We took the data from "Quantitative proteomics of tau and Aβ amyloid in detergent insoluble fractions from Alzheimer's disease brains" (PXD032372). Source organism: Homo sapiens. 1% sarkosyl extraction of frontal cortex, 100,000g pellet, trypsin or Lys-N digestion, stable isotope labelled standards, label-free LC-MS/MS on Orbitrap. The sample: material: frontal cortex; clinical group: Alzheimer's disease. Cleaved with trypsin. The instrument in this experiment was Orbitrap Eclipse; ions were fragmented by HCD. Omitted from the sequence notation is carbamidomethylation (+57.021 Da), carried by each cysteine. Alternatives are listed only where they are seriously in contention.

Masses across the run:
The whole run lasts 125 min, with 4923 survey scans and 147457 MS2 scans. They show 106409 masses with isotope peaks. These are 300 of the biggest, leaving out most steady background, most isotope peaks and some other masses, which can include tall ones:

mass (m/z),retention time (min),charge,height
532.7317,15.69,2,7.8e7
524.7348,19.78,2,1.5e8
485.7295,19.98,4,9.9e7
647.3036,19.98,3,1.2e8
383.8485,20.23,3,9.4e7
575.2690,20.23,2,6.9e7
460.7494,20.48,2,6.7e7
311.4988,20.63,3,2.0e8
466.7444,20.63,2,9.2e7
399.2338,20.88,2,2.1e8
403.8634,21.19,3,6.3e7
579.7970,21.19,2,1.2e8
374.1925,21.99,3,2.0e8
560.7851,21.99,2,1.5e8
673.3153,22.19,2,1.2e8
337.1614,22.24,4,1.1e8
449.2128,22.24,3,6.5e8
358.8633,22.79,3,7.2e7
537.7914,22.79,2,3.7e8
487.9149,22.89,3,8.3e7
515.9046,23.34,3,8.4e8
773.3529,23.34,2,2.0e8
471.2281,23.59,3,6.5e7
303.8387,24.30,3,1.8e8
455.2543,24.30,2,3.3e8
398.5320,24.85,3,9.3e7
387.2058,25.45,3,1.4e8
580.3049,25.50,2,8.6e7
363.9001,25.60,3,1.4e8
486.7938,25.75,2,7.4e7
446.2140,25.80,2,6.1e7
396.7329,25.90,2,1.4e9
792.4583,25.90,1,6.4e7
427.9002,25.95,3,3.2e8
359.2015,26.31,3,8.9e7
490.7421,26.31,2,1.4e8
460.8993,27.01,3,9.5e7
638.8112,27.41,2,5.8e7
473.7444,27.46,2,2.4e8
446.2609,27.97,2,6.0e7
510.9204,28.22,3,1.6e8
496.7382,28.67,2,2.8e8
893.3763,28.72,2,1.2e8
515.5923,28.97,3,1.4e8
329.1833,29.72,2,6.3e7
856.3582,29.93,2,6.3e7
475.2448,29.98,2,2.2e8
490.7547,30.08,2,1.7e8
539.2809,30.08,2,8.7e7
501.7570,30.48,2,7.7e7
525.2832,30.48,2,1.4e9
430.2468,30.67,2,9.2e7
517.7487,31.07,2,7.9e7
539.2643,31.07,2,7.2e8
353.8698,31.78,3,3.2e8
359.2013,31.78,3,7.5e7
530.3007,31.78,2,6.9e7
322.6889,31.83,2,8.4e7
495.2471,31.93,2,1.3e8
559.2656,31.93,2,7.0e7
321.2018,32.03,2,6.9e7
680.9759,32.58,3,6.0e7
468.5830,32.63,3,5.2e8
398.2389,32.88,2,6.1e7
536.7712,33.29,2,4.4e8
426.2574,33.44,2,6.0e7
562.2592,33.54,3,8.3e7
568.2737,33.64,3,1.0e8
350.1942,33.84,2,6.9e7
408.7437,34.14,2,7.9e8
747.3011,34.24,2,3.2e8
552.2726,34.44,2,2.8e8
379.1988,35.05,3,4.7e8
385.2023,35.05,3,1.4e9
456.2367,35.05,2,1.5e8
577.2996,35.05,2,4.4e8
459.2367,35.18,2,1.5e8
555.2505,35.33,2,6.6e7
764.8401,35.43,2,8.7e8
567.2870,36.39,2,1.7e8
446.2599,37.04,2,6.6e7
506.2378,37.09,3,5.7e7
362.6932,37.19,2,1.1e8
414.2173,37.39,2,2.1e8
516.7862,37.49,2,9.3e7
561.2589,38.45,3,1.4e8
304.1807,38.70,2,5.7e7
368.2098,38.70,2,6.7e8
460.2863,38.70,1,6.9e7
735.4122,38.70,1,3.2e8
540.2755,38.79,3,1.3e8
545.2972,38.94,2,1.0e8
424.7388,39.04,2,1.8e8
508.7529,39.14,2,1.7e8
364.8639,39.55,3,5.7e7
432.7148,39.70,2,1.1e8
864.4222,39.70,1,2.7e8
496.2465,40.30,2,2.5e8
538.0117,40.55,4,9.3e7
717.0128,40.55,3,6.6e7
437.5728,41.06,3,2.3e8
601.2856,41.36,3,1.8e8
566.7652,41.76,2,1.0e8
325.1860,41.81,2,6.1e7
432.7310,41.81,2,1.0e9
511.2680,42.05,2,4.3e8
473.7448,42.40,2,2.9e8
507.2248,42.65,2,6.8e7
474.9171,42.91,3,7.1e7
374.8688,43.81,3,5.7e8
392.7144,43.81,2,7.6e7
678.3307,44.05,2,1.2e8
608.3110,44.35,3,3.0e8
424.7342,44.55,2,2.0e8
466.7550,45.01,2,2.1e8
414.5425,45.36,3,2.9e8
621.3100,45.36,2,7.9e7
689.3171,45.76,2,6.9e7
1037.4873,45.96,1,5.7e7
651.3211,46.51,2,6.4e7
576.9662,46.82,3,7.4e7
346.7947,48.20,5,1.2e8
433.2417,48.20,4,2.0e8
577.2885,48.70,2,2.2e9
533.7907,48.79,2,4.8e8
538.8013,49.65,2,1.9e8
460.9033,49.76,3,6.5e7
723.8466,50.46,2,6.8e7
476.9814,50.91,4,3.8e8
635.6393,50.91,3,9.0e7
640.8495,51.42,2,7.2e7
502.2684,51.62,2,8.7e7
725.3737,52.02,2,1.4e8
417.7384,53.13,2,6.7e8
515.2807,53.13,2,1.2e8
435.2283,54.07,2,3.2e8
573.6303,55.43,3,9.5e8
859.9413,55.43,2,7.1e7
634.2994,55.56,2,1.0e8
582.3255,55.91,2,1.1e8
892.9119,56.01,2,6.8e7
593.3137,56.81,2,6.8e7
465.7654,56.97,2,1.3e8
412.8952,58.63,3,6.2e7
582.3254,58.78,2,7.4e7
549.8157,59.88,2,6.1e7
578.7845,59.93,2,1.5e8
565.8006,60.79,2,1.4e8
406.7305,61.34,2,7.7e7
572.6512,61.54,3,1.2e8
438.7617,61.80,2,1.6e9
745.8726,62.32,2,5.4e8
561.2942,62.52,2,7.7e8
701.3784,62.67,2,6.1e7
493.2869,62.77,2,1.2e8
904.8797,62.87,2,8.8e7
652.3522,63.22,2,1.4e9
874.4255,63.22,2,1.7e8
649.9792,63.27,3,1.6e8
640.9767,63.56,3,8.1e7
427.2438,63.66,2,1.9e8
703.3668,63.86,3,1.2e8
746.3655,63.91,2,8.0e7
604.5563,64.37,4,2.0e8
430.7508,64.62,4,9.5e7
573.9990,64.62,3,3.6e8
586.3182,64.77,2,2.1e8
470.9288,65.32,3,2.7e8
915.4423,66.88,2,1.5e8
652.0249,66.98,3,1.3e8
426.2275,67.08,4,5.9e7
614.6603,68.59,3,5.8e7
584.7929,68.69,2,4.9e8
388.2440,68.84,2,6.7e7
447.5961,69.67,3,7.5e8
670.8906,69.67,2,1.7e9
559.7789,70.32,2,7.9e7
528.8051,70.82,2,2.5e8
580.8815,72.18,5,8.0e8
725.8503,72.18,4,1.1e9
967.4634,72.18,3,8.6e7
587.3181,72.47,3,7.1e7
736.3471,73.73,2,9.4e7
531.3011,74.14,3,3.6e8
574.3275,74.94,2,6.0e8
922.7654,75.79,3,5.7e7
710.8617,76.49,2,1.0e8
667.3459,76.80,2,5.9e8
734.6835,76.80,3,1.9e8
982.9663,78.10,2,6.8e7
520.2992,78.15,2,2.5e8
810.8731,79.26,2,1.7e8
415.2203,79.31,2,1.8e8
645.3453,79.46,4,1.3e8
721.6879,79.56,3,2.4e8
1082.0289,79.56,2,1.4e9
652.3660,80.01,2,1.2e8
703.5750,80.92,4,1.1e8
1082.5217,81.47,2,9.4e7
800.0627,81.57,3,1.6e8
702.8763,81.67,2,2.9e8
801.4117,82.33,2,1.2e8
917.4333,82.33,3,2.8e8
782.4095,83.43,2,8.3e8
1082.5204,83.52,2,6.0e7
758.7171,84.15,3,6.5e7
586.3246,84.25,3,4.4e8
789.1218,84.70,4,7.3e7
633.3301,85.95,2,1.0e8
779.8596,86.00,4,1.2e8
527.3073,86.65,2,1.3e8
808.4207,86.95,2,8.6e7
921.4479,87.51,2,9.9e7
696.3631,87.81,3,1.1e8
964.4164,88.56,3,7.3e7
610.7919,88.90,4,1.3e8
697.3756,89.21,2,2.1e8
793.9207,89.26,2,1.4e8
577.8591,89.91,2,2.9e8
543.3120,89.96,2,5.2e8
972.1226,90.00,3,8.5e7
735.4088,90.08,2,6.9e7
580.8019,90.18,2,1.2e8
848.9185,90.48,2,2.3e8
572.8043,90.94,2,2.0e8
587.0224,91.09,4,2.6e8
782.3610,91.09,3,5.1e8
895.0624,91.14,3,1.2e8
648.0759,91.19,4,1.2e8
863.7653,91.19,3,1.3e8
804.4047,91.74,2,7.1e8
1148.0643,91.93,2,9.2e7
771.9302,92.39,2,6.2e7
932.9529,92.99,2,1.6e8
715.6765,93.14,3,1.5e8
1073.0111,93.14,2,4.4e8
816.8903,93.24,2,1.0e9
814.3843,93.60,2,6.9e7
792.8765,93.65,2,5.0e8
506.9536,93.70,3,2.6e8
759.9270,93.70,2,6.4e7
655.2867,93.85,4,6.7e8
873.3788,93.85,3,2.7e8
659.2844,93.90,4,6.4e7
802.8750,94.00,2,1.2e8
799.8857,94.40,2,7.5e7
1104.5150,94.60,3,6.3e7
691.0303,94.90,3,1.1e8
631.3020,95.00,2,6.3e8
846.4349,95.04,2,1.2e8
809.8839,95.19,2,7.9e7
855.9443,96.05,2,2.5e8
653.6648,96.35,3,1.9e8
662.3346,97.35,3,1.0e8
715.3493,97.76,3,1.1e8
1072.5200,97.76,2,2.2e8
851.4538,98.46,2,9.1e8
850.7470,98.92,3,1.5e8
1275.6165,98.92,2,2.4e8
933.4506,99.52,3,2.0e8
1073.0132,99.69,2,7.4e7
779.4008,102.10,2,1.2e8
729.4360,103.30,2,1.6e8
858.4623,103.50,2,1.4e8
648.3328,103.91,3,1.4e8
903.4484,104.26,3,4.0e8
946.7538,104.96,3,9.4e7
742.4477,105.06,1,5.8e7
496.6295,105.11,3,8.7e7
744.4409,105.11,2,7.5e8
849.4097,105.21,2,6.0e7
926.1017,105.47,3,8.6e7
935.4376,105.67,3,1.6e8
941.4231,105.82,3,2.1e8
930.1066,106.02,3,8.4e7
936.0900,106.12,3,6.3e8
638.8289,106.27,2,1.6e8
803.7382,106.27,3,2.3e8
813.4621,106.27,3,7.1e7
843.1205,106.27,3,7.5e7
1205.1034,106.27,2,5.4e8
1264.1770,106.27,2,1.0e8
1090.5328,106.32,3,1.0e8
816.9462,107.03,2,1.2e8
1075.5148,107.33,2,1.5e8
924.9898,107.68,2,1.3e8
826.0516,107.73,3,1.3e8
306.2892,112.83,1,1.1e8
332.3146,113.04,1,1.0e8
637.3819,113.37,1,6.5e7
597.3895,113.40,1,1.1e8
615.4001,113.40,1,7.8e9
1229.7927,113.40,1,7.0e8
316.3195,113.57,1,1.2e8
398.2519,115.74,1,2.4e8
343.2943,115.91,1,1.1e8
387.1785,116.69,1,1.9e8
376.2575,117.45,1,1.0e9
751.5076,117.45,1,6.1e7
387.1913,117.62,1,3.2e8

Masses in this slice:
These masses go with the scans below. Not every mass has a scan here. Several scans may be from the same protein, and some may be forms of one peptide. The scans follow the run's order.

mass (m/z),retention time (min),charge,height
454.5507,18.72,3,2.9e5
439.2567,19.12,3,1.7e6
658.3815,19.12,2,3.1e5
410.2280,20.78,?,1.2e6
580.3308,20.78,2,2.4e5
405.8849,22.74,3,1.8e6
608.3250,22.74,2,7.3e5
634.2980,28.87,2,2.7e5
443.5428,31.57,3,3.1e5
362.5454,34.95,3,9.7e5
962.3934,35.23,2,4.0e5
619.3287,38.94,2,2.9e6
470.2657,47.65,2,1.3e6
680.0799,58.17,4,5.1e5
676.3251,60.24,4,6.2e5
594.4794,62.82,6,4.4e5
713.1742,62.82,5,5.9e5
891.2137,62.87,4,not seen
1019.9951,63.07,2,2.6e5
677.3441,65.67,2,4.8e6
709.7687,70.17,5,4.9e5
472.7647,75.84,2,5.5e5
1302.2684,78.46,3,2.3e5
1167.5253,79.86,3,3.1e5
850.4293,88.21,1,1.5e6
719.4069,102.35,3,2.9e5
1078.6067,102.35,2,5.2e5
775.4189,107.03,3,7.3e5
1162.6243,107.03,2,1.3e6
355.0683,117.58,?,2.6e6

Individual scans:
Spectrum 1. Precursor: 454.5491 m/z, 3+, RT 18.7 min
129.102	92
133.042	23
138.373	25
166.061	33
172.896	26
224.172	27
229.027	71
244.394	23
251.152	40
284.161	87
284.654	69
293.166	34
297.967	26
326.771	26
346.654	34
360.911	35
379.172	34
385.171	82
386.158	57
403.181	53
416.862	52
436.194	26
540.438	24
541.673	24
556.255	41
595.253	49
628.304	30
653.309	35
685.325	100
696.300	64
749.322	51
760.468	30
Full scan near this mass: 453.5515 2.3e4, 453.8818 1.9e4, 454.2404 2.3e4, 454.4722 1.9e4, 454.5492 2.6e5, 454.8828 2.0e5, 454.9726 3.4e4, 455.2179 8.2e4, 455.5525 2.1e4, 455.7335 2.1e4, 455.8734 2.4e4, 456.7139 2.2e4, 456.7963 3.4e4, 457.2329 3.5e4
Candidate peptides:
1) QHHPLGPTDM(+15.99)GR (90%)
Source protein: Centrosomal protein of 170 kDa protein B (CEP170B, Q9Y4F5)
Ion assignments: 379.172 = y3; 595.253 = y5; 346.654 = y6^2; 749.322 = y7; 403.181 = b3; 628.304 = y6-CH4SO; 685.325 = y7-CH4SO; 385.171 = b3-H2O; 386.158 = b3-NH3; 653.309 = b6-NH3

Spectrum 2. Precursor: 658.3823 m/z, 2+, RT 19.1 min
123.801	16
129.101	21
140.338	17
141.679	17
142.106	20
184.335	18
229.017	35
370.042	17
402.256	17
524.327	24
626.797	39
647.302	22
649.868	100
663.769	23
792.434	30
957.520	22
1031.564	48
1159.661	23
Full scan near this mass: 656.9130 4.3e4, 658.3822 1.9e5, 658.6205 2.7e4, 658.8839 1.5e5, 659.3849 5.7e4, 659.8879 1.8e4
Candidate peptides:
1) RKPAAPPPSPAAR (90%)
Source protein: Centrosomal protein of 170 kDa protein B (CEP170B, Q9Y4F5)
Ion assignments: 792.434 = y8; 1031.564 = y11; 1159.661 = y12; 524.327 = b5; 649.868 = precursor-NH3^2

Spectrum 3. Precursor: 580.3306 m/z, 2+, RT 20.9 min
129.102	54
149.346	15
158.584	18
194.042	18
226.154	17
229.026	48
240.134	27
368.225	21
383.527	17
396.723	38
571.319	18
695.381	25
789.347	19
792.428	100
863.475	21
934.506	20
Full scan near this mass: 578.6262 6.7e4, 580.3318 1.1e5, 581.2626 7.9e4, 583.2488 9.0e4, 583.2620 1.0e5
Candidate peptides:
1) KPAAPPPSPAAR (90%)
Source protein: Centrosomal protein of 170 kDa protein B (CEP170B, Q9Y4F5)
Ion assignments: 695.381 = y7; 792.428 = y8; 396.723 = y8^2; 863.475 = y9; 934.506 = y10; 226.154 = b2; 368.225 = b4; 571.319 = precursor-H2O^2; 240.134 = int. PAA

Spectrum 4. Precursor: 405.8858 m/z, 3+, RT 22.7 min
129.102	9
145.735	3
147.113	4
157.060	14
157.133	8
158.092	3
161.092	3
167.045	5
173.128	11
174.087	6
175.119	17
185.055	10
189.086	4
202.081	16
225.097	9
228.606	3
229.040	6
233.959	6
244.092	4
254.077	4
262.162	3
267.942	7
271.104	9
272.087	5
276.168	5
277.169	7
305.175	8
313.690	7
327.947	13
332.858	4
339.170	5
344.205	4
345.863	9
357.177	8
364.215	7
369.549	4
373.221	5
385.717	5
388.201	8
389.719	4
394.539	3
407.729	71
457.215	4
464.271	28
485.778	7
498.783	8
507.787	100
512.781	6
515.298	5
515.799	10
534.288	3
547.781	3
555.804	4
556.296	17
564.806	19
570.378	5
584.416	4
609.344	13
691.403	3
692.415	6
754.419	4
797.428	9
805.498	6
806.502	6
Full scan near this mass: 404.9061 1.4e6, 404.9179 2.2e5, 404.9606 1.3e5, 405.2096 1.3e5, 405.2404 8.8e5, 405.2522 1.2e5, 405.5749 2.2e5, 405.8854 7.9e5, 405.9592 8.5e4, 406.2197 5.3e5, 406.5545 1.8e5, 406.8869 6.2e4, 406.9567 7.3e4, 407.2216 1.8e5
Candidate peptides:
1) SNSLSTPRPTR (99%)
Source protein: Centrosomal protein of 170 kDa protein B (CEP170B, Q9Y4F5)
Ion assignments: 175.119 = y1; 276.168 = y2; 373.221 = y3; 313.690 = y5^2; 364.215 = y6^2; 407.729 = y7^2; 464.271 = y8^2; 507.787 = y9^2; 564.806 = y10^2; 202.081 = b2; 158.092 = y1-NH3; 609.344 = y5-NH3; 305.175 = y5-NH3^2; 797.428 = y7-NH3; 498.783 = y9-H2O^2; 555.804 = y10-H2O^2; 556.296 = y10-NH3^2; 185.055 = b2-NH3; 271.104 = b3-H2O; 272.087 = b3-NH3; 174.087 = a2; 161.092 = int. ST-CO; 189.086 = int. ST

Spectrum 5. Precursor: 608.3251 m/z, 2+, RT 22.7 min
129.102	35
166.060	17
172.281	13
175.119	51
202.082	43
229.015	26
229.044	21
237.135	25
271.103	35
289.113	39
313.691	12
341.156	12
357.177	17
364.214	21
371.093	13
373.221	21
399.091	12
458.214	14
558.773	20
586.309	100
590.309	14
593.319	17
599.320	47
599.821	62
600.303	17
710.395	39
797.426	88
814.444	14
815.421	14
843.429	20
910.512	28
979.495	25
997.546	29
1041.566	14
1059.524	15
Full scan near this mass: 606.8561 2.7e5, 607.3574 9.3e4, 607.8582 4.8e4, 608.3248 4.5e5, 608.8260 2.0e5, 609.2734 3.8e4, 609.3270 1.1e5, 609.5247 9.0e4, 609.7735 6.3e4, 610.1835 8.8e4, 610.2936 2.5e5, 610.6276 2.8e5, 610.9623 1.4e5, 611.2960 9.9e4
Same neutral mass as scan 4, in a different charge state and at about the same time. The peaks in common include that scan's b2, y1, y3, y5^2 and y6^2.
Candidate peptides:
1) SNSLSTPRPTR (99%)
Source protein: Centrosomal protein of 170 kDa protein B (CEP170B, Q9Y4F5)
Ion assignments: 175.119 = y1; 373.221 = y3; 313.691 = y5^2; 364.214 = y6^2; 814.444 = y7; 202.082 = b2; 289.113 = b3; 843.429 = b8; 710.395 = y6-NH3; 797.426 = y7-NH3; 910.512 = y8-NH3; 997.546 = y9-NH3; 271.103 = b3-H2O; 599.320 = precursor-H2O^2; 599.821 = precursor-H2O^2 iso1

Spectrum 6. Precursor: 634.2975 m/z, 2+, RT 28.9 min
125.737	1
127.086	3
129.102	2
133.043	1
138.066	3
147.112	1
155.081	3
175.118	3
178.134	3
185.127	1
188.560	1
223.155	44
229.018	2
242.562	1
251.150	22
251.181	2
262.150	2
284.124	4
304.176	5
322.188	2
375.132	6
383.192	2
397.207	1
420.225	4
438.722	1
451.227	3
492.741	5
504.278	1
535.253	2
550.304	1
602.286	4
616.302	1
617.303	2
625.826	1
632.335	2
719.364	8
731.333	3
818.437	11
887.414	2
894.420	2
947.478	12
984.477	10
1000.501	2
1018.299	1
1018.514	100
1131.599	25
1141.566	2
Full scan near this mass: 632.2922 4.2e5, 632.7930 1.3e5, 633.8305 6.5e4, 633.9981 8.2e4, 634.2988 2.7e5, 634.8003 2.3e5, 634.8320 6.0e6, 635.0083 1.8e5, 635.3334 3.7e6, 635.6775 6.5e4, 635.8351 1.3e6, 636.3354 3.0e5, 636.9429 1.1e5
Candidate peptides:
1) GPEPGVEPQDSR (90%)
Source protein: Centrosomal protein of 170 kDa protein B (CEP170B, Q9Y4F5)
Ion assignments: 175.118 = y1; 262.150 = y2; 602.286 = y5; 731.333 = y6; 887.414 = y8; 984.477 = y9; 492.741 = y9^2; 155.081 = b2; 284.124 = b3; 127.086 = a2
Further peaks fit a co-eluting peptide: HIAEVSQEVTR, charge 2, m/z 634.83; its peaks: 251.150 = b2; 322.188 = b3; 451.227 = b4; 504.278 = y4; 632.335 = y5; 719.364 = y6; 818.437 = y7; 947.478 = y8; 1018.514 = y9; 1131.599 = y10

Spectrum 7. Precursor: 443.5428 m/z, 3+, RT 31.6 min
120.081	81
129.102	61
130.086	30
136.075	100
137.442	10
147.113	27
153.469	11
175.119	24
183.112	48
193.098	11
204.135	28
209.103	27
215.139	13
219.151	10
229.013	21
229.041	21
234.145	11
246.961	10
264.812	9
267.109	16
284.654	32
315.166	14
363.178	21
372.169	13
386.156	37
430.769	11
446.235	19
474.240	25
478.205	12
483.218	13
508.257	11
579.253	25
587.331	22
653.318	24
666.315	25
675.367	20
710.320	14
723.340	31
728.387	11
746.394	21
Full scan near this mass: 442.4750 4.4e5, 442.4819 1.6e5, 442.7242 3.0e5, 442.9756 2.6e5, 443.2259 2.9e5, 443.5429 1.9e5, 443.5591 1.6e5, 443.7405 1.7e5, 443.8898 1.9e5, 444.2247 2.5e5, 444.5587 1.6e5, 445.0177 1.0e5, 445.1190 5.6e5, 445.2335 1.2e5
Candidate peptides:
1) (-17.03)-QHHPLGPTDMGR (99%)
Source protein: Centrosomal protein of 170 kDa protein B (CEP170B, Q9Y4F5)
Ion assignments: 175.119 = y1; 363.178 = y3; 478.205 = y4; 579.253 = y5; 386.156 = b3; 483.218 = b4; 653.318 = b6

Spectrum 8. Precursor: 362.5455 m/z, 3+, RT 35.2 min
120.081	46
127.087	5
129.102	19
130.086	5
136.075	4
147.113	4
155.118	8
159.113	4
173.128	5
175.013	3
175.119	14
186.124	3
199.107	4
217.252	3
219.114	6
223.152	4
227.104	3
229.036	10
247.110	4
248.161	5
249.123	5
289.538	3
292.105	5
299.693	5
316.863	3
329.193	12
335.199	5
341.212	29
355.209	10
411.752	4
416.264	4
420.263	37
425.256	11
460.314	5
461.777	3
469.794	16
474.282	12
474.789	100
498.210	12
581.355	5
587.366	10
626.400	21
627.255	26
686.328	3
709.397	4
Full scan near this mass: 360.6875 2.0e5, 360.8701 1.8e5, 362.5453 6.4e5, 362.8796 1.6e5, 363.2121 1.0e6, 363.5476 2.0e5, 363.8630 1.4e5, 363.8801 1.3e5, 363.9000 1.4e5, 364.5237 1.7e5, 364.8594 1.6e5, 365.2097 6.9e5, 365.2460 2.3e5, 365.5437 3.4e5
Candidate peptides:
1) M(+15.99)VIQLRPGR (85%)
Source protein: Centrosomal protein of 170 kDa protein B (CEP170B, Q9Y4F5)
Ion assignments: 175.119 = y1; 329.193 = y3; 299.693 = y5^2; 420.263 = y7^2; 469.794 = y8^2; 247.110 = b2; 581.355 = y5-NH3; 355.209 = y6-NH3^2; 411.752 = y7-NH3^2; 219.114 = a2; 341.212 = precursor-CH4SO^3

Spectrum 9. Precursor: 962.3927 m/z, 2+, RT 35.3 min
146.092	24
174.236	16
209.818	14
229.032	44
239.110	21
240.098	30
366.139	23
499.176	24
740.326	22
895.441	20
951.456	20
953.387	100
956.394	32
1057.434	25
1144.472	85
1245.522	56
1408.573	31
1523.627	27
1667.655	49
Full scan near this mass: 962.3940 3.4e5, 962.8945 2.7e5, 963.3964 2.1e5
Candidate peptides:
1) QQGSDYTSTSEEEYGSR (99%)
Source protein: Centrosomal protein of 170 kDa protein B (CEP170B, Q9Y4F5)
Ion assignments: 740.326 = y6; 956.394 = y8; 1057.434 = y9; 1144.472 = y10; 1245.522 = y11; 1408.573 = y12; 1523.627 = y13; 1667.655 = y15; 239.110 = b2-H2O; 240.098 = b2-NH3; 499.176 = b5-NH3; 953.387 = precursor-H2O^2

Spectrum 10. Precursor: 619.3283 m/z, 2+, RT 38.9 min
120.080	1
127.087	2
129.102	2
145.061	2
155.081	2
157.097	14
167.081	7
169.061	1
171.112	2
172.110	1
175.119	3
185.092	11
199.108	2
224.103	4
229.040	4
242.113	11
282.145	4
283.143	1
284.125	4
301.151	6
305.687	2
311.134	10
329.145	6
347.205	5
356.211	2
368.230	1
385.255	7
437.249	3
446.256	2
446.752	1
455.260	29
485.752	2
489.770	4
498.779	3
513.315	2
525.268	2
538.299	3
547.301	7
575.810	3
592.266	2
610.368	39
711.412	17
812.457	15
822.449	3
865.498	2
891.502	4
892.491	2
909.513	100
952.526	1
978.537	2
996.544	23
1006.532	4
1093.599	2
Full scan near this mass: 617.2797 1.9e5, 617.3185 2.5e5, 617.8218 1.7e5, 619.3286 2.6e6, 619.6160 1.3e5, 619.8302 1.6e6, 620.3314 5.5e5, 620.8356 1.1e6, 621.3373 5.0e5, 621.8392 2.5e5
Candidate peptides:
1) SGPSPTTPQPLR (99%)
Source protein: Centrosomal protein of 170 kDa protein B (CEP170B, Q9Y4F5)
Ion assignments: 175.119 = y1; 385.255 = y3; 513.315 = y4; 610.368 = y5; 711.412 = y6; 356.211 = y6^2; 812.457 = y7; 909.513 = y8; 455.260 = y8^2; 996.544 = y9; 498.779 = y9^2; 1093.599 = y10; 547.301 = y10^2; 575.810 = y11^2; 145.061 = b2; 242.113 = b3; 329.145 = b4; 368.230 = y3-NH3; 347.205 = y6-H2O^2; 891.502 = y8-H2O; 892.491 = y8-NH3; 446.256 = y8-H2O^2; 446.752 = y8-NH3^2; 978.537 = y9-H2O; 489.770 = y9-H2O^2; 538.299 = y10-H2O^2; 224.103 = b3-H2O; 311.134 = b4-H2O; 301.151 = a4; 127.087 = int. GP-CO; 155.081 = int. GP; 157.097 = int. PS-CO; 167.081 = int. PS-H2O; 171.112 = int. PT-CO; 185.092 = int. PS; 199.108 = int. PT; 282.145 = int. PSP; 525.268 = int. PTTPQ

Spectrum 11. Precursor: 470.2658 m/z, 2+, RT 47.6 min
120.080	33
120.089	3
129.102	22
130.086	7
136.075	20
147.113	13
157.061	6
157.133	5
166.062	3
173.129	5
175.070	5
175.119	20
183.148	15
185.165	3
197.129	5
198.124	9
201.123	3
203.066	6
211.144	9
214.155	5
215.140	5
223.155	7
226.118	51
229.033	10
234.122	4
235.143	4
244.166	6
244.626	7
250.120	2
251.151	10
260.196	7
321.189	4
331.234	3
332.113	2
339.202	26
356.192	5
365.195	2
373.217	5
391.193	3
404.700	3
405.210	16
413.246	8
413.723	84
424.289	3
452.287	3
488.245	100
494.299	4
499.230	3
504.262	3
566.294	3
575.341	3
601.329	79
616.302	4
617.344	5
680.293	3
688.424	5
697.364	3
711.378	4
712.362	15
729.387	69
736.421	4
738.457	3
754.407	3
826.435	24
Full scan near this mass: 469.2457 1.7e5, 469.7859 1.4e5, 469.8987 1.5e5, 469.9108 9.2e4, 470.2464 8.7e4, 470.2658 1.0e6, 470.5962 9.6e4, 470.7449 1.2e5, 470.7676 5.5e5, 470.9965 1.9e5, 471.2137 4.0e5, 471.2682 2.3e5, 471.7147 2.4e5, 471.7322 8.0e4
Candidate peptides:
1) LPQLPSER (99%)
Source protein: Centrosomal protein of 170 kDa protein B (CEP170B, Q9Y4F5)
Ion assignments: 175.119 = y1; 391.193 = y3; 488.245 = y4; 244.626 = y4^2; 601.329 = y5; 729.387 = y6; 365.195 = y6^2; 826.435 = y7; 413.723 = y7^2; 211.144 = b2; 339.202 = b3; 452.287 = b4; 711.378 = y6-H2O; 712.362 = y6-NH3; 356.192 = y6-H2O^2; 405.210 = y7-NH3^2; 321.189 = b3-H2O; 183.148 = a2; 424.289 = a4; 198.124 = int. PQ-CO; 226.118 = int. PQ

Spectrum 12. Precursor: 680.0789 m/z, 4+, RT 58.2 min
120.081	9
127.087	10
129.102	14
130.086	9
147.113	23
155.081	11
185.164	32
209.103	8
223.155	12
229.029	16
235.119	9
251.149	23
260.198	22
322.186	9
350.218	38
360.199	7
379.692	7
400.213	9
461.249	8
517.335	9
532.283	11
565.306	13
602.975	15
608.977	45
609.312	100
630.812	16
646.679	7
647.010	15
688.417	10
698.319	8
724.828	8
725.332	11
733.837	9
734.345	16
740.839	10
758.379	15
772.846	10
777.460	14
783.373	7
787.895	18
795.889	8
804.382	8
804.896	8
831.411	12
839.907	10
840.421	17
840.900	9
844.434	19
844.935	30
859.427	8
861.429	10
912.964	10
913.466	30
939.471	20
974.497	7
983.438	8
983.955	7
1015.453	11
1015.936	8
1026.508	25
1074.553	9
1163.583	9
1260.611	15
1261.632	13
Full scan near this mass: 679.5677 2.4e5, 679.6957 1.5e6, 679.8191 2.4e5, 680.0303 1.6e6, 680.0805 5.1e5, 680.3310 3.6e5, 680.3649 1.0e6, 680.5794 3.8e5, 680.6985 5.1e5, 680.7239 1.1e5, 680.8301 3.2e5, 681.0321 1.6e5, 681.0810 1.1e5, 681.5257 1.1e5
Candidate peptides:
1) GPVLAHLPSSDVM(+15.99)ASNHETPEATGAGR (90%)
Source protein: Centrosomal protein of 170 kDa protein B (CEP170B, Q9Y4F5)
Ion assignments: 360.199 = y4; 461.249 = y5; 532.283 = y6; 758.379 = y8; 379.692 = y8^2; 859.427 = y9; 772.846 = y15^2; 1015.453 = y20^2; 155.081 = b2; 688.417 = b7; 1074.553 = b11; 740.839 = y15-CH4SO^2; 787.895 = b16-H2O^2; 127.087 = a2
Further peaks fit a co-eluting peptide: VIHLSNLPHSGYSDSAVLK, charge 3, m/z 679.69; its peaks: 147.113 = y1; 260.198 = y2; 350.218 = b3; 517.335 = y5; 777.460 = b7; 1026.508 = y10

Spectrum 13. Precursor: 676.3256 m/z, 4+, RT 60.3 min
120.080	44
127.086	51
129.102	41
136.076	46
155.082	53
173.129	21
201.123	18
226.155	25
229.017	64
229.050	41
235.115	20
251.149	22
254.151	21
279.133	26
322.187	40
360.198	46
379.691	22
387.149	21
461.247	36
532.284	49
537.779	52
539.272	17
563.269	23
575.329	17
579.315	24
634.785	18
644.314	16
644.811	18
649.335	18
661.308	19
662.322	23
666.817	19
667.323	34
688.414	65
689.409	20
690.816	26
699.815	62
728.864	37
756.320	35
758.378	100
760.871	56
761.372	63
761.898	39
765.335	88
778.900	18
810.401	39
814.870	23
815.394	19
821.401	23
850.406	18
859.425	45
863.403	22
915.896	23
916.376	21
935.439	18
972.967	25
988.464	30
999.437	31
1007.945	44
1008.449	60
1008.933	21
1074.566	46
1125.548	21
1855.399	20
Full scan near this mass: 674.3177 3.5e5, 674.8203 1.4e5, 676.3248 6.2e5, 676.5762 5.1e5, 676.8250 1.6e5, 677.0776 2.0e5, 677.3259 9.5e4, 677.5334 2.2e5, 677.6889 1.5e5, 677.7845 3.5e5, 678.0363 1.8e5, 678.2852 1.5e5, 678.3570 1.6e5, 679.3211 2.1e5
Against scan 12, the neutral mass is about 15.01 Da lighter. Shared peaks include that scan's b7, b11, y4, y5, y6, y8, y8^2 and y9. Moved by the same mass, divided by the ion's charge: that scan's y15^2 to 765.335, y20^2 to 1007.945.
Candidate peptides:
1) GPVLAHLPSSDVMASN(+0.98)HETPEATGAGR (95%)
Source protein: Centrosomal protein of 170 kDa protein B (CEP170B, Q9Y4F5)
Ion assignments: 360.198 = y4; 461.247 = y5; 532.284 = y6; 758.378 = y8; 379.691 = y8^2; 859.425 = y9; 988.464 = y10; 563.269 = y11^2; 699.815 = y14^2; 765.335 = y15^2; 814.870 = y16^2; 915.896 = y18^2; 1007.945 = y20^2; 155.082 = b2; 254.151 = b3; 575.329 = b6; 688.414 = b7; 1074.566 = b11; 537.779 = b11^2; 972.967 = b19^2; 690.816 = y14-H2O^2; 756.320 = y15-H2O^2; 999.437 = y20-NH3^2; 127.086 = a2; 226.155 = a3; 251.149 = int. HL; 322.187 = int. LAH; 387.149 = int. PSSD; 1008.449 = y20^2 iso1

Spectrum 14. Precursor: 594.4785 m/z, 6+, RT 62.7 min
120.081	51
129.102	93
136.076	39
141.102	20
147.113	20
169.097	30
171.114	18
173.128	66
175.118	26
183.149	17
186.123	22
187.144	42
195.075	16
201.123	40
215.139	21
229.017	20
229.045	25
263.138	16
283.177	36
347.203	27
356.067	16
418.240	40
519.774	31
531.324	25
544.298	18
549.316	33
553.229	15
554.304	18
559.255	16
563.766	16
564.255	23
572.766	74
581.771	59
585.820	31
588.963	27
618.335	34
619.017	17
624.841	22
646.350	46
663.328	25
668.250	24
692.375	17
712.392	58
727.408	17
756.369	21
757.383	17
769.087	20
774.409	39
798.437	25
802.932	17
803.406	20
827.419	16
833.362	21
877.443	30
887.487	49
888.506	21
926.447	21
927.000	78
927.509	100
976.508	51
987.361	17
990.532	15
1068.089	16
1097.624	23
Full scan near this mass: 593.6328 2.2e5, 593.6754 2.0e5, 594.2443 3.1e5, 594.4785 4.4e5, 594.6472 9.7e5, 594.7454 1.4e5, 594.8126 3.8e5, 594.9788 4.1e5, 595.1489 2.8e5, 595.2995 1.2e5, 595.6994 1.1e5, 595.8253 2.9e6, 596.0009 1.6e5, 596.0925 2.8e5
Candidate peptides:
1) QESFTKEPASGPPAPGKPPHISSHPLLQDLAATR (90%)
Source protein: Centrosomal protein of 170 kDa protein B (CEP170B, Q9Y4F5)
Ion assignments: 175.118 = y1; 347.203 = y3; 418.240 = y4; 531.324 = y5; 646.350 = y6; 774.409 = y7; 887.487 = y8; 1097.624 = y10; 549.316 = y10^2; 927.000 = y17^2; 618.335 = y17^3; 1068.089 = y20^2; 712.392 = y20^3; 990.532 = y29^3; 581.771 = b11^2; 757.383 = y7-NH3; 833.362 = b7-NH3; 572.766 = b11-H2O^2; 283.177 = int. PGK; 120.081 = imm F; 927.509 = y17^2 iso1

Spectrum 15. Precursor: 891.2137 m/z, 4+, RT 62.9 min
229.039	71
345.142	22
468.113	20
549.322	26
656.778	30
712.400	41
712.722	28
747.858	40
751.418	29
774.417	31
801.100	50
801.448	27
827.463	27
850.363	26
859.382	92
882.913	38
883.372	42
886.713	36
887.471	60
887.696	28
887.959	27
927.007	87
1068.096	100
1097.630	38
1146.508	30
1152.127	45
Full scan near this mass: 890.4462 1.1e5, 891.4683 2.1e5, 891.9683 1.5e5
The same neutral mass as scan 14, in a different charge state and at about the same time. Shared peaks include that scan's y7, y10, y10^2, y17^2, y20^2 and y20^3.
Candidate peptides:
1) QESFTKEPASGPPAPGKPPHISSHPLLQDLAATR (60%)
Source protein: Centrosomal protein of 170 kDa protein B (CEP170B, Q9Y4F5), if the peptide is right
Ion assignments: 774.417 = y7; 1097.630 = y10; 549.322 = y10^2; 927.007 = y17^2; 1068.096 = y20^2; 712.400 = y20^3; 1152.127 = y22^2; 345.142 = b3; 886.713 = precursor-H2O^4

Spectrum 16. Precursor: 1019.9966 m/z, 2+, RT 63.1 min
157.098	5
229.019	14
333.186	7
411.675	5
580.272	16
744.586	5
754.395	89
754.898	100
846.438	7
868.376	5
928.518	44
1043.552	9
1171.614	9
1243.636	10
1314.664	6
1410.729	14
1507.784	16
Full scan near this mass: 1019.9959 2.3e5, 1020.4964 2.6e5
Candidate peptides:
1) EMSPSPPAAQDPGGTALVSAR (90%)
Source protein: Centrosomal protein of 170 kDa protein B (CEP170B, Q9Y4F5)
Ion assignments: 333.186 = y3; 928.518 = y10; 1043.552 = y11; 1171.614 = y12; 1410.729 = y15; 1507.784 = y16; 754.395 = y16^2; 846.438 = y18^2; 580.272 = int. PPAAQD; 754.898 = y16^2 iso1

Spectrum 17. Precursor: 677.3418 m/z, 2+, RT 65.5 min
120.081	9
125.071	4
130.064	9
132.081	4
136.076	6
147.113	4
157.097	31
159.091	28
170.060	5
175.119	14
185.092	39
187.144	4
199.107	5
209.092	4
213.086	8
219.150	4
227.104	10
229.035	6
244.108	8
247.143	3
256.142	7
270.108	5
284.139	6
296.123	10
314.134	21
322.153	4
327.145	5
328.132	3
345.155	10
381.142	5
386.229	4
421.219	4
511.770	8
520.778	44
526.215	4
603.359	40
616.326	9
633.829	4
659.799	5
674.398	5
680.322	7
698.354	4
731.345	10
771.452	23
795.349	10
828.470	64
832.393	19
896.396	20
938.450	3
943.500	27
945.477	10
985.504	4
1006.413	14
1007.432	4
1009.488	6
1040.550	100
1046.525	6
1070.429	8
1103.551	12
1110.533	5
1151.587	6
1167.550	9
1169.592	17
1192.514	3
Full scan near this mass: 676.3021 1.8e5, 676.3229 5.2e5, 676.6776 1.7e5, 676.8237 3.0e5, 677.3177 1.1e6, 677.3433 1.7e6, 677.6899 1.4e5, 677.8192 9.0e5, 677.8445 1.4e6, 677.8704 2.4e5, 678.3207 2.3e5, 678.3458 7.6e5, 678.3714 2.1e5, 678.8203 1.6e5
Candidate peptides:
1) SPEPDGPAPAFLR (99%)
Source protein: Centrosomal protein of 170 kDa protein B (CEP170B, Q9Y4F5)
Ion assignments: 175.119 = y1; 603.359 = y5; 674.398 = y6; 771.452 = y7; 386.229 = y7^2; 828.470 = y8; 943.500 = y9; 1040.550 = y10; 520.778 = y10^2; 1169.592 = y11; 633.829 = y12^2; 185.092 = b2; 314.134 = b3; 526.215 = b5; 511.770 = y10-H2O^2; 1151.587 = y11-H2O; 296.123 = b3-H2O; 157.097 = a2; 199.107 = int. PE-CO; 209.092 = int. PE-H2O; 213.086 = int. PD; 227.104 = int. PE; 270.108 = int. PDG; 120.081 = imm F

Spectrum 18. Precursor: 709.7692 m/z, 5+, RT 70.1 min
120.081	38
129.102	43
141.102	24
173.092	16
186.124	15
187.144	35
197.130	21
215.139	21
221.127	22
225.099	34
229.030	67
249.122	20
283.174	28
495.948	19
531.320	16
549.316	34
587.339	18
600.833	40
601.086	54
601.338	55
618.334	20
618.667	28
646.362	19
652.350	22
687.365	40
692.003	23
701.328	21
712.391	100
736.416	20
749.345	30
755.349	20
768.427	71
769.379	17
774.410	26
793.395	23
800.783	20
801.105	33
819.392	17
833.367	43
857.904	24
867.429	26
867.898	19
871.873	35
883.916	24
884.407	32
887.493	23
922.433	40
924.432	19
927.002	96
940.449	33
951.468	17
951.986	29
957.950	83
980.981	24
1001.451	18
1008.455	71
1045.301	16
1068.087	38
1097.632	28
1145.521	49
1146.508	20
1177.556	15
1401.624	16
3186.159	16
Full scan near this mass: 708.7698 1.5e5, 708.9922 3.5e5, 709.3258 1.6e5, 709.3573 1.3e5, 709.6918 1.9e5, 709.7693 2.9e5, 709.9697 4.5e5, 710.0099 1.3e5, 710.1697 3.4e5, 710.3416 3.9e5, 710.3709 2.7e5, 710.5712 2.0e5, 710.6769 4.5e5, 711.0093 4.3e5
Against scan 14, this peptide measures about 17.02 Da lighter. Recurring here: scan 14's y7, y8, y10, y10^2, y17^2, y17^3, y20^2 and y20^3.
Candidate peptides:
1) (-17.03)-QESFTKEPASGPPAPGKPPHISSHPLLQDLAATR (90%)
Source protein: Centrosomal protein of 170 kDa protein B (CEP170B, Q9Y4F5)
Ion assignments: 531.320 = y5; 646.362 = y6; 774.410 = y7; 887.493 = y8; 1097.632 = y10; 549.316 = y10^2; 927.002 = y17^2; 618.334 = y17^3; 1068.087 = y20^2; 712.391 = y20^3; 768.427 = y22^3; 800.783 = y23^3; 833.367 = b7; 1001.451 = b9; 1145.521 = b11; 652.350 = y12-H2O^2; 283.174 = int. PGK; 120.081 = imm F; 618.667 = y17^3 iso1

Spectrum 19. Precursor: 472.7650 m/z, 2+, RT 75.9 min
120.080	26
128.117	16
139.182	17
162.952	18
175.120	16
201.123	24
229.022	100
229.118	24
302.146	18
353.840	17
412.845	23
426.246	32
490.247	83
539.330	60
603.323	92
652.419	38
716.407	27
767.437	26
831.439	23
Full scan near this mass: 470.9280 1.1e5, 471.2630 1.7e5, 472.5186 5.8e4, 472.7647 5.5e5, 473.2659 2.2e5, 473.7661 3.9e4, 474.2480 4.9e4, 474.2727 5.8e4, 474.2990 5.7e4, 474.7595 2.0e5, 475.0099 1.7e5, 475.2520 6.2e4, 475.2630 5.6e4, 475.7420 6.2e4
Candidate peptides:
1) LDILAM(+15.99)PR (99%)
Source protein: Centrosomal protein of 170 kDa protein B (CEP170B, Q9Y4F5)
Ion assignments: 175.120 = y1; 490.247 = y4; 603.323 = y5; 716.407 = y6; 831.439 = y7; 229.118 = b2; 426.246 = y4-CH4SO; 539.330 = y5-CH4SO; 767.437 = y7-CH4SO; 201.123 = a2

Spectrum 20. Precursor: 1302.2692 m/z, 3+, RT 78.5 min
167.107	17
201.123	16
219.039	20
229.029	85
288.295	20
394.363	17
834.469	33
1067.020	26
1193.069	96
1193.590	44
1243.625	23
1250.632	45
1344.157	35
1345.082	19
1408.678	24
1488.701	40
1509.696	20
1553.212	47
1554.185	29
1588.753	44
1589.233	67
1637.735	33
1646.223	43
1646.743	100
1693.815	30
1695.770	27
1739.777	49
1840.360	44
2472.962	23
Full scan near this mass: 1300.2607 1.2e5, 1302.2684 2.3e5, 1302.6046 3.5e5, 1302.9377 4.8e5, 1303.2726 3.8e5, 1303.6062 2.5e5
Candidate peptides:
1) LLSNSVDAECEGGSTPRPPEDALSGDSDVDTASTVSLR (90%)
Source protein: Centrosomal protein of 170 kDa protein B (CEP170B, Q9Y4F5)
Ion assignments: 834.469 = y8; 1250.632 = y12; 1509.696 = y15; 1693.815 = y17; 1193.069 = y23^2; 1243.625 = y24^2; 1344.157 = y27^2; 1408.678 = y28^2; 1488.701 = y29^2; 1553.212 = y30^2; 1588.753 = y31^2; 1646.223 = y32^2; 1695.770 = y33^2; 1637.735 = y32-NH3^2; 201.123 = int. LS

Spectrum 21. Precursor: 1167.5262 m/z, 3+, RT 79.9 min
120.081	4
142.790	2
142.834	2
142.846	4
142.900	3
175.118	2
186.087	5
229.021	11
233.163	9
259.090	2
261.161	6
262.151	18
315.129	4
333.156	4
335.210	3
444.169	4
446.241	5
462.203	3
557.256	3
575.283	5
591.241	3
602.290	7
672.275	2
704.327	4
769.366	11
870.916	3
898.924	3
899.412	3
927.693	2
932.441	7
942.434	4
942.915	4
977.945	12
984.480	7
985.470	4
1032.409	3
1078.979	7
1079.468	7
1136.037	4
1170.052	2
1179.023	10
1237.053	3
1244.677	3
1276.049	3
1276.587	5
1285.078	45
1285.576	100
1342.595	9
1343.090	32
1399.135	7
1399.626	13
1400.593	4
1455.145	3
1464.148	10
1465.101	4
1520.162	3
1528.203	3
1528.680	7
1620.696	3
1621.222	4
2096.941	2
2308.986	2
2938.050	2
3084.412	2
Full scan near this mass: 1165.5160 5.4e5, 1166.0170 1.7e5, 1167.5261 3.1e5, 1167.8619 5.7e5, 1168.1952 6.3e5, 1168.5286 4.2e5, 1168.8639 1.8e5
Compared with scan 6, the neutral mass is about 2232.98 Da heavier. Recurring here: that scan's y1, y2, y5 and y9.
Candidate peptides:
1) LFGQEELDPDSLSDASGSDGGRGPEPGVEPQDSR (99%)
Source protein: Centrosomal protein of 170 kDa protein B (CEP170B, Q9Y4F5)
Ion assignments: 175.118 = y1; 262.151 = y2; 602.290 = y5; 984.480 = y9; 557.256 = y10^2; 769.366 = y15^2; 898.924 = y18^2; 942.434 = y19^2; 977.945 = y20^2; 1078.979 = y22^2; 1179.023 = y24^2; 1285.078 = y26^2; 1342.595 = y27^2; 1399.135 = y28^2; 1620.696 = y32^2; 261.161 = b2; 446.241 = b4; 575.283 = b5; 704.327 = b6; 932.441 = b8; 1276.049 = y26-H2O^2; 1455.145 = y29-NH3^2; 1528.680 = b14-H2O; 233.163 = a2; 186.087 = int. GQ; 315.129 = int. GQE; 333.156 = int. FGQ; 462.203 = int. FGQE; 120.081 = imm F; 1285.576 = y26^2 iso1; 1399.626 = y28^2 iso1

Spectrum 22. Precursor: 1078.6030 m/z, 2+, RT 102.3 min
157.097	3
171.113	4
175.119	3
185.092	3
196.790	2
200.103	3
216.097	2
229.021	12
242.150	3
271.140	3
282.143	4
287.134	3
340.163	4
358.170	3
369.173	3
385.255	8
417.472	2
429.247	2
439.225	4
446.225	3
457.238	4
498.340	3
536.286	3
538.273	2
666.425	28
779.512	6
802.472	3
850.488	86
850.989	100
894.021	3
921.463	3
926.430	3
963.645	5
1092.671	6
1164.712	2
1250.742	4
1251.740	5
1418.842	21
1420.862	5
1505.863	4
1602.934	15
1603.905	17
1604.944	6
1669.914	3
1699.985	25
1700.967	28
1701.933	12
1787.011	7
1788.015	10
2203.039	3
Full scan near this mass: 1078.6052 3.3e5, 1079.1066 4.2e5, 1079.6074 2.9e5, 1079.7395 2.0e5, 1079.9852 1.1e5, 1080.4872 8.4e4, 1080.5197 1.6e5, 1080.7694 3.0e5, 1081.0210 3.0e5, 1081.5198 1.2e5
Candidate peptides:
1) VAAQSPPSPASAEALLPALPLR (99%)
Source protein: Centrosomal protein of 170 kDa protein B (CEP170B, Q9Y4F5)
Ion assignments: 175.119 = y1; 385.255 = y3; 498.340 = y4; 666.425 = y6; 779.512 = y7; 963.645 = y9; 1092.671 = y10; 1250.742 = y12; 1418.842 = y14; 1505.863 = y15; 1602.934 = y16; 1699.985 = y17; 850.488 = y17^2; 1787.011 = y18; 894.021 = y18^2; 171.113 = b2; 242.150 = b3; 457.238 = b5; 439.225 = b5-H2O; 536.286 = b6-H2O; 429.247 = a5; 157.097 = int. SP-CO; 185.092 = int. SP; 200.103 = int. AQ; 216.097 = int. QS; 271.140 = int. AAQ; 282.143 = int. SPP; 287.134 = int. AQS; 358.170 = int. AAQS; 850.989 = y17^2 iso1; 1251.740 = y12 iso1; 1788.015 = y18 iso1

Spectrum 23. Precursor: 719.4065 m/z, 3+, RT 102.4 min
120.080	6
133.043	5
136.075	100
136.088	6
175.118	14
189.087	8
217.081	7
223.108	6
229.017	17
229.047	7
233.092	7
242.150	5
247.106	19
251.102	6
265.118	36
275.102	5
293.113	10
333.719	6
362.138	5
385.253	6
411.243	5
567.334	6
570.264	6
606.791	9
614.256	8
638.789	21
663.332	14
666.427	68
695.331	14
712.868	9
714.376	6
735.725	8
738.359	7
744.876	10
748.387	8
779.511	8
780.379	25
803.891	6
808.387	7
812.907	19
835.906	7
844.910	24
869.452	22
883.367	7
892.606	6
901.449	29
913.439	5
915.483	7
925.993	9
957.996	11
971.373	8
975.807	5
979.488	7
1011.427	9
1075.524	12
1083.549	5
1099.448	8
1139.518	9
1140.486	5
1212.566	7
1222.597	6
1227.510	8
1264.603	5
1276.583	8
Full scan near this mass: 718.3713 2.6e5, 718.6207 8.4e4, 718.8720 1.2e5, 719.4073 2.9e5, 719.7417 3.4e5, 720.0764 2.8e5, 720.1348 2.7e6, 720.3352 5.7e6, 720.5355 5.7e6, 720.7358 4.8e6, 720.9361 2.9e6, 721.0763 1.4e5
The same neutral mass as scan 22, in a different charge state and at about the same time. Shared peaks include that scan's b3, y1, y3, y6 and y7.
Candidate peptides:
1) VAAQSPPSPASAEALLPALPLR (90%)
Source protein: Centrosomal protein of 170 kDa protein B (CEP170B, Q9Y4F5)
Ion assignments: 175.118 = y1; 385.253 = y3; 666.427 = y6; 333.719 = y6^2; 779.511 = y7; 892.606 = y8; 242.150 = b3; 1264.603 = b14
Further peaks fit a co-eluting peptide: EYYSEADASHCIQQILEAVLHCHQM(+15.99)GVVHR, charge 5, m/z 720.13; its peaks: 293.113 = b2; 411.243 = y3; 567.334 = y5; 979.488 = y8; 1139.518 = y9; 1276.583 = y10

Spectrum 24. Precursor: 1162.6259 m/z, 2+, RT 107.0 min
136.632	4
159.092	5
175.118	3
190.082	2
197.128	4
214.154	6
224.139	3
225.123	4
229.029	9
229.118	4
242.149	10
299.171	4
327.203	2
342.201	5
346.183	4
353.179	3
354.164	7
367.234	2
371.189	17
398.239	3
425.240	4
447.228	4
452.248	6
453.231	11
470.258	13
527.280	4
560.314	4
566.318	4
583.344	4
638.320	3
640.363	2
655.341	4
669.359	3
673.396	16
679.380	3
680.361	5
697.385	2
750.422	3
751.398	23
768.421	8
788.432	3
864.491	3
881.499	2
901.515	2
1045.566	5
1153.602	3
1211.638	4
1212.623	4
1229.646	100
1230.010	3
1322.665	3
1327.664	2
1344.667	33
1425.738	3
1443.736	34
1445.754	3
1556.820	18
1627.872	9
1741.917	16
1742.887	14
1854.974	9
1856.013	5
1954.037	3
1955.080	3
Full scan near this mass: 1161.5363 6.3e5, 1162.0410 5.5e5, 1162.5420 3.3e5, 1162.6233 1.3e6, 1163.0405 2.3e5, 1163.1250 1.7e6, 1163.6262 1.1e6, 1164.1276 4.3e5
Candidate peptides:
1) QLEVINAIVDPSGSLDLLTGNR (99%)
Source protein: Centrosomal protein of 170 kDa protein B (CEP170B, Q9Y4F5)
Ion assignments: 175.118 = y1; 346.183 = y3; 447.228 = y4; 560.314 = y5; 673.396 = y6; 788.432 = y7; 901.515 = y8; 1045.566 = y10; 1229.646 = y12; 1344.667 = y13; 1443.736 = y14; 1556.820 = y15; 1627.872 = y16; 1741.917 = y17; 1854.974 = y18; 1954.037 = y19; 242.149 = b2; 371.189 = b3; 470.258 = b4; 583.344 = b5; 697.385 = b6; 768.421 = b7; 881.499 = b8; 1211.638 = y12-H2O; 1212.623 = y12-NH3; 1327.664 = y13-NH3; 1425.738 = y14-H2O; 224.139 = b2-H2O; 225.123 = b2-NH3; 353.179 = b3-H2O; 354.164 = b3-NH3; 452.248 = b4-H2O; 453.231 = b4-NH3; 566.318 = b5-NH3; 679.380 = b6-H2O; 680.361 = b6-NH3; 750.422 = b7-H2O; 751.398 = b7-NH3; 864.491 = b8-NH3; 214.154 = a2; 1153.602 = precursor-H2O^2; 229.118 = int. EV; 299.171 = int. INA; 327.203 = int. VIN; 342.201 = int. LEV; 398.239 = int. VINA; 425.240 = int. IVDP

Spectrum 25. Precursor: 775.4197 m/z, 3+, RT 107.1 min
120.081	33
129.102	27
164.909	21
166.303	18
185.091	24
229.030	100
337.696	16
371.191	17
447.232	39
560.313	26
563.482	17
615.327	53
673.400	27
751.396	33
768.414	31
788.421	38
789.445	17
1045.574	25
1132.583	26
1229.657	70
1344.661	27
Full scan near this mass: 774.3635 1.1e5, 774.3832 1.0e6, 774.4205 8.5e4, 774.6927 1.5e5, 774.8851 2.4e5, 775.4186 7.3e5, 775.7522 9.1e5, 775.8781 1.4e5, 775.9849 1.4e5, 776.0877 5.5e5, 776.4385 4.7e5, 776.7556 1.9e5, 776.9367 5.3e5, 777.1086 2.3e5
Same neutral mass as scan 24, in a different charge state and at about the same time. The peaks in common include scan 24's b7, y4, y5, y6, y7, y10, y12 and y13.
Candidate peptides:
1) QLEVINAIVDPSGSLDLLTGNR (90%)
Source protein: Centrosomal protein of 170 kDa protein B (CEP170B, Q9Y4F5)
Ion assignments: 447.232 = y4; 560.313 = y5; 673.400 = y6; 788.421 = y7; 1045.574 = y10; 1132.583 = y11; 1229.657 = y12; 615.327 = y12^2; 1344.661 = y13; 371.191 = b3; 768.414 = b7; 751.396 = b7-NH3; 185.091 = int. PS

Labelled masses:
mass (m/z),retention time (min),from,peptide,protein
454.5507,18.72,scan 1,QHHPLGPTDM(+15.99)GR,CEP170B
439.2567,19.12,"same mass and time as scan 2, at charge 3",RKPAAPPPSPAAR,CEP170B
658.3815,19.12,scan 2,RKPAAPPPSPAAR,CEP170B
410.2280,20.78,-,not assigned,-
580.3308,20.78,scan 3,KPAAPPPSPAAR,CEP170B
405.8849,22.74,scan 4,SNSLSTPRPTR,CEP170B
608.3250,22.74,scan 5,SNSLSTPRPTR,CEP170B
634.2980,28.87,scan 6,GPEPGVEPQDSR,CEP170B
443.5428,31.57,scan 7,(-17.03)-QHHPLGPTDMGR,CEP170B
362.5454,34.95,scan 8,M(+15.99)VIQLRPGR,CEP170B
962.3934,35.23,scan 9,QQGSDYTSTSEEEYGSR,CEP170B
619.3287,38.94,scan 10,SGPSPTTPQPLR,CEP170B
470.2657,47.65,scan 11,LPQLPSER,CEP170B
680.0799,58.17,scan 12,GPVLAHLPSSDVM(+15.99)ASNHETPEATGAGR,CEP170B
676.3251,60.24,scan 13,GPVLAHLPSSDVMASN(+0.98)HETPEATGAGR,CEP170B
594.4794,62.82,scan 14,QESFTKEPASGPPAPGKPPHISSHPLLQDLAATR,CEP170B
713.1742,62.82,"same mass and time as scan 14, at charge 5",QESFTKEPASGPPAPGKPPHISSHPLLQDLAATR,CEP170B
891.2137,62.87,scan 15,QESFTKEPASGPPAPGKPPHISSHPLLQDLAATR (uncertain),"CEP170B, if the peptide is right"
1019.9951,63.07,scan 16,EMSPSPPAAQDPGGTALVSAR,CEP170B
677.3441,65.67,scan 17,SPEPDGPAPAFLR,CEP170B
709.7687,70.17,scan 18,(-17.03)-QESFTKEPASGPPAPGKPPHISSHPLLQDLAATR,CEP170B
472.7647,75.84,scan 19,LDILAM(+15.99)PR,CEP170B
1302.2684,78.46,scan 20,LLSNSVDAECEGGSTPRPPEDALSGDSDVDTASTVSLR,CEP170B
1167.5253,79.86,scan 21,LFGQEELDPDSLSDASGSDGGRGPEPGVEPQDSR,CEP170B
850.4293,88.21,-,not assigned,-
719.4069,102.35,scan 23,VAAQSPPSPASAEALLPALPLR,CEP170B
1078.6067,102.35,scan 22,VAAQSPPSPASAEALLPALPLR,CEP170B
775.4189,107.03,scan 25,QLEVINAIVDPSGSLDLLTGNR,CEP170B
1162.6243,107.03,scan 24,QLEVINAIVDPSGSLDLLTGNR,CEP170B
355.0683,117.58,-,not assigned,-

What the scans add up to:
- Scans 1, 2, 3, 4, 5, 6, 7, 8, 9, 10, 11, 12, 13, 14, 16, 17, 18, 19, 20, 21, 22, 23, 24 and 25: 18 peptides of Centrosomal protein of 170 kDa protein B (CEP170B, Q9Y4F5). These scans cover residues 701-708, 736-769, 844-899, 928-965, 969-980, 984-1004, 1011-1022, 1049-1075, 1080-1092, 1112-1122, 1167-1174, 1252-1268, 1505-1526 and 1541-1562 of its 1589 residues. Scan 15 may belong here too.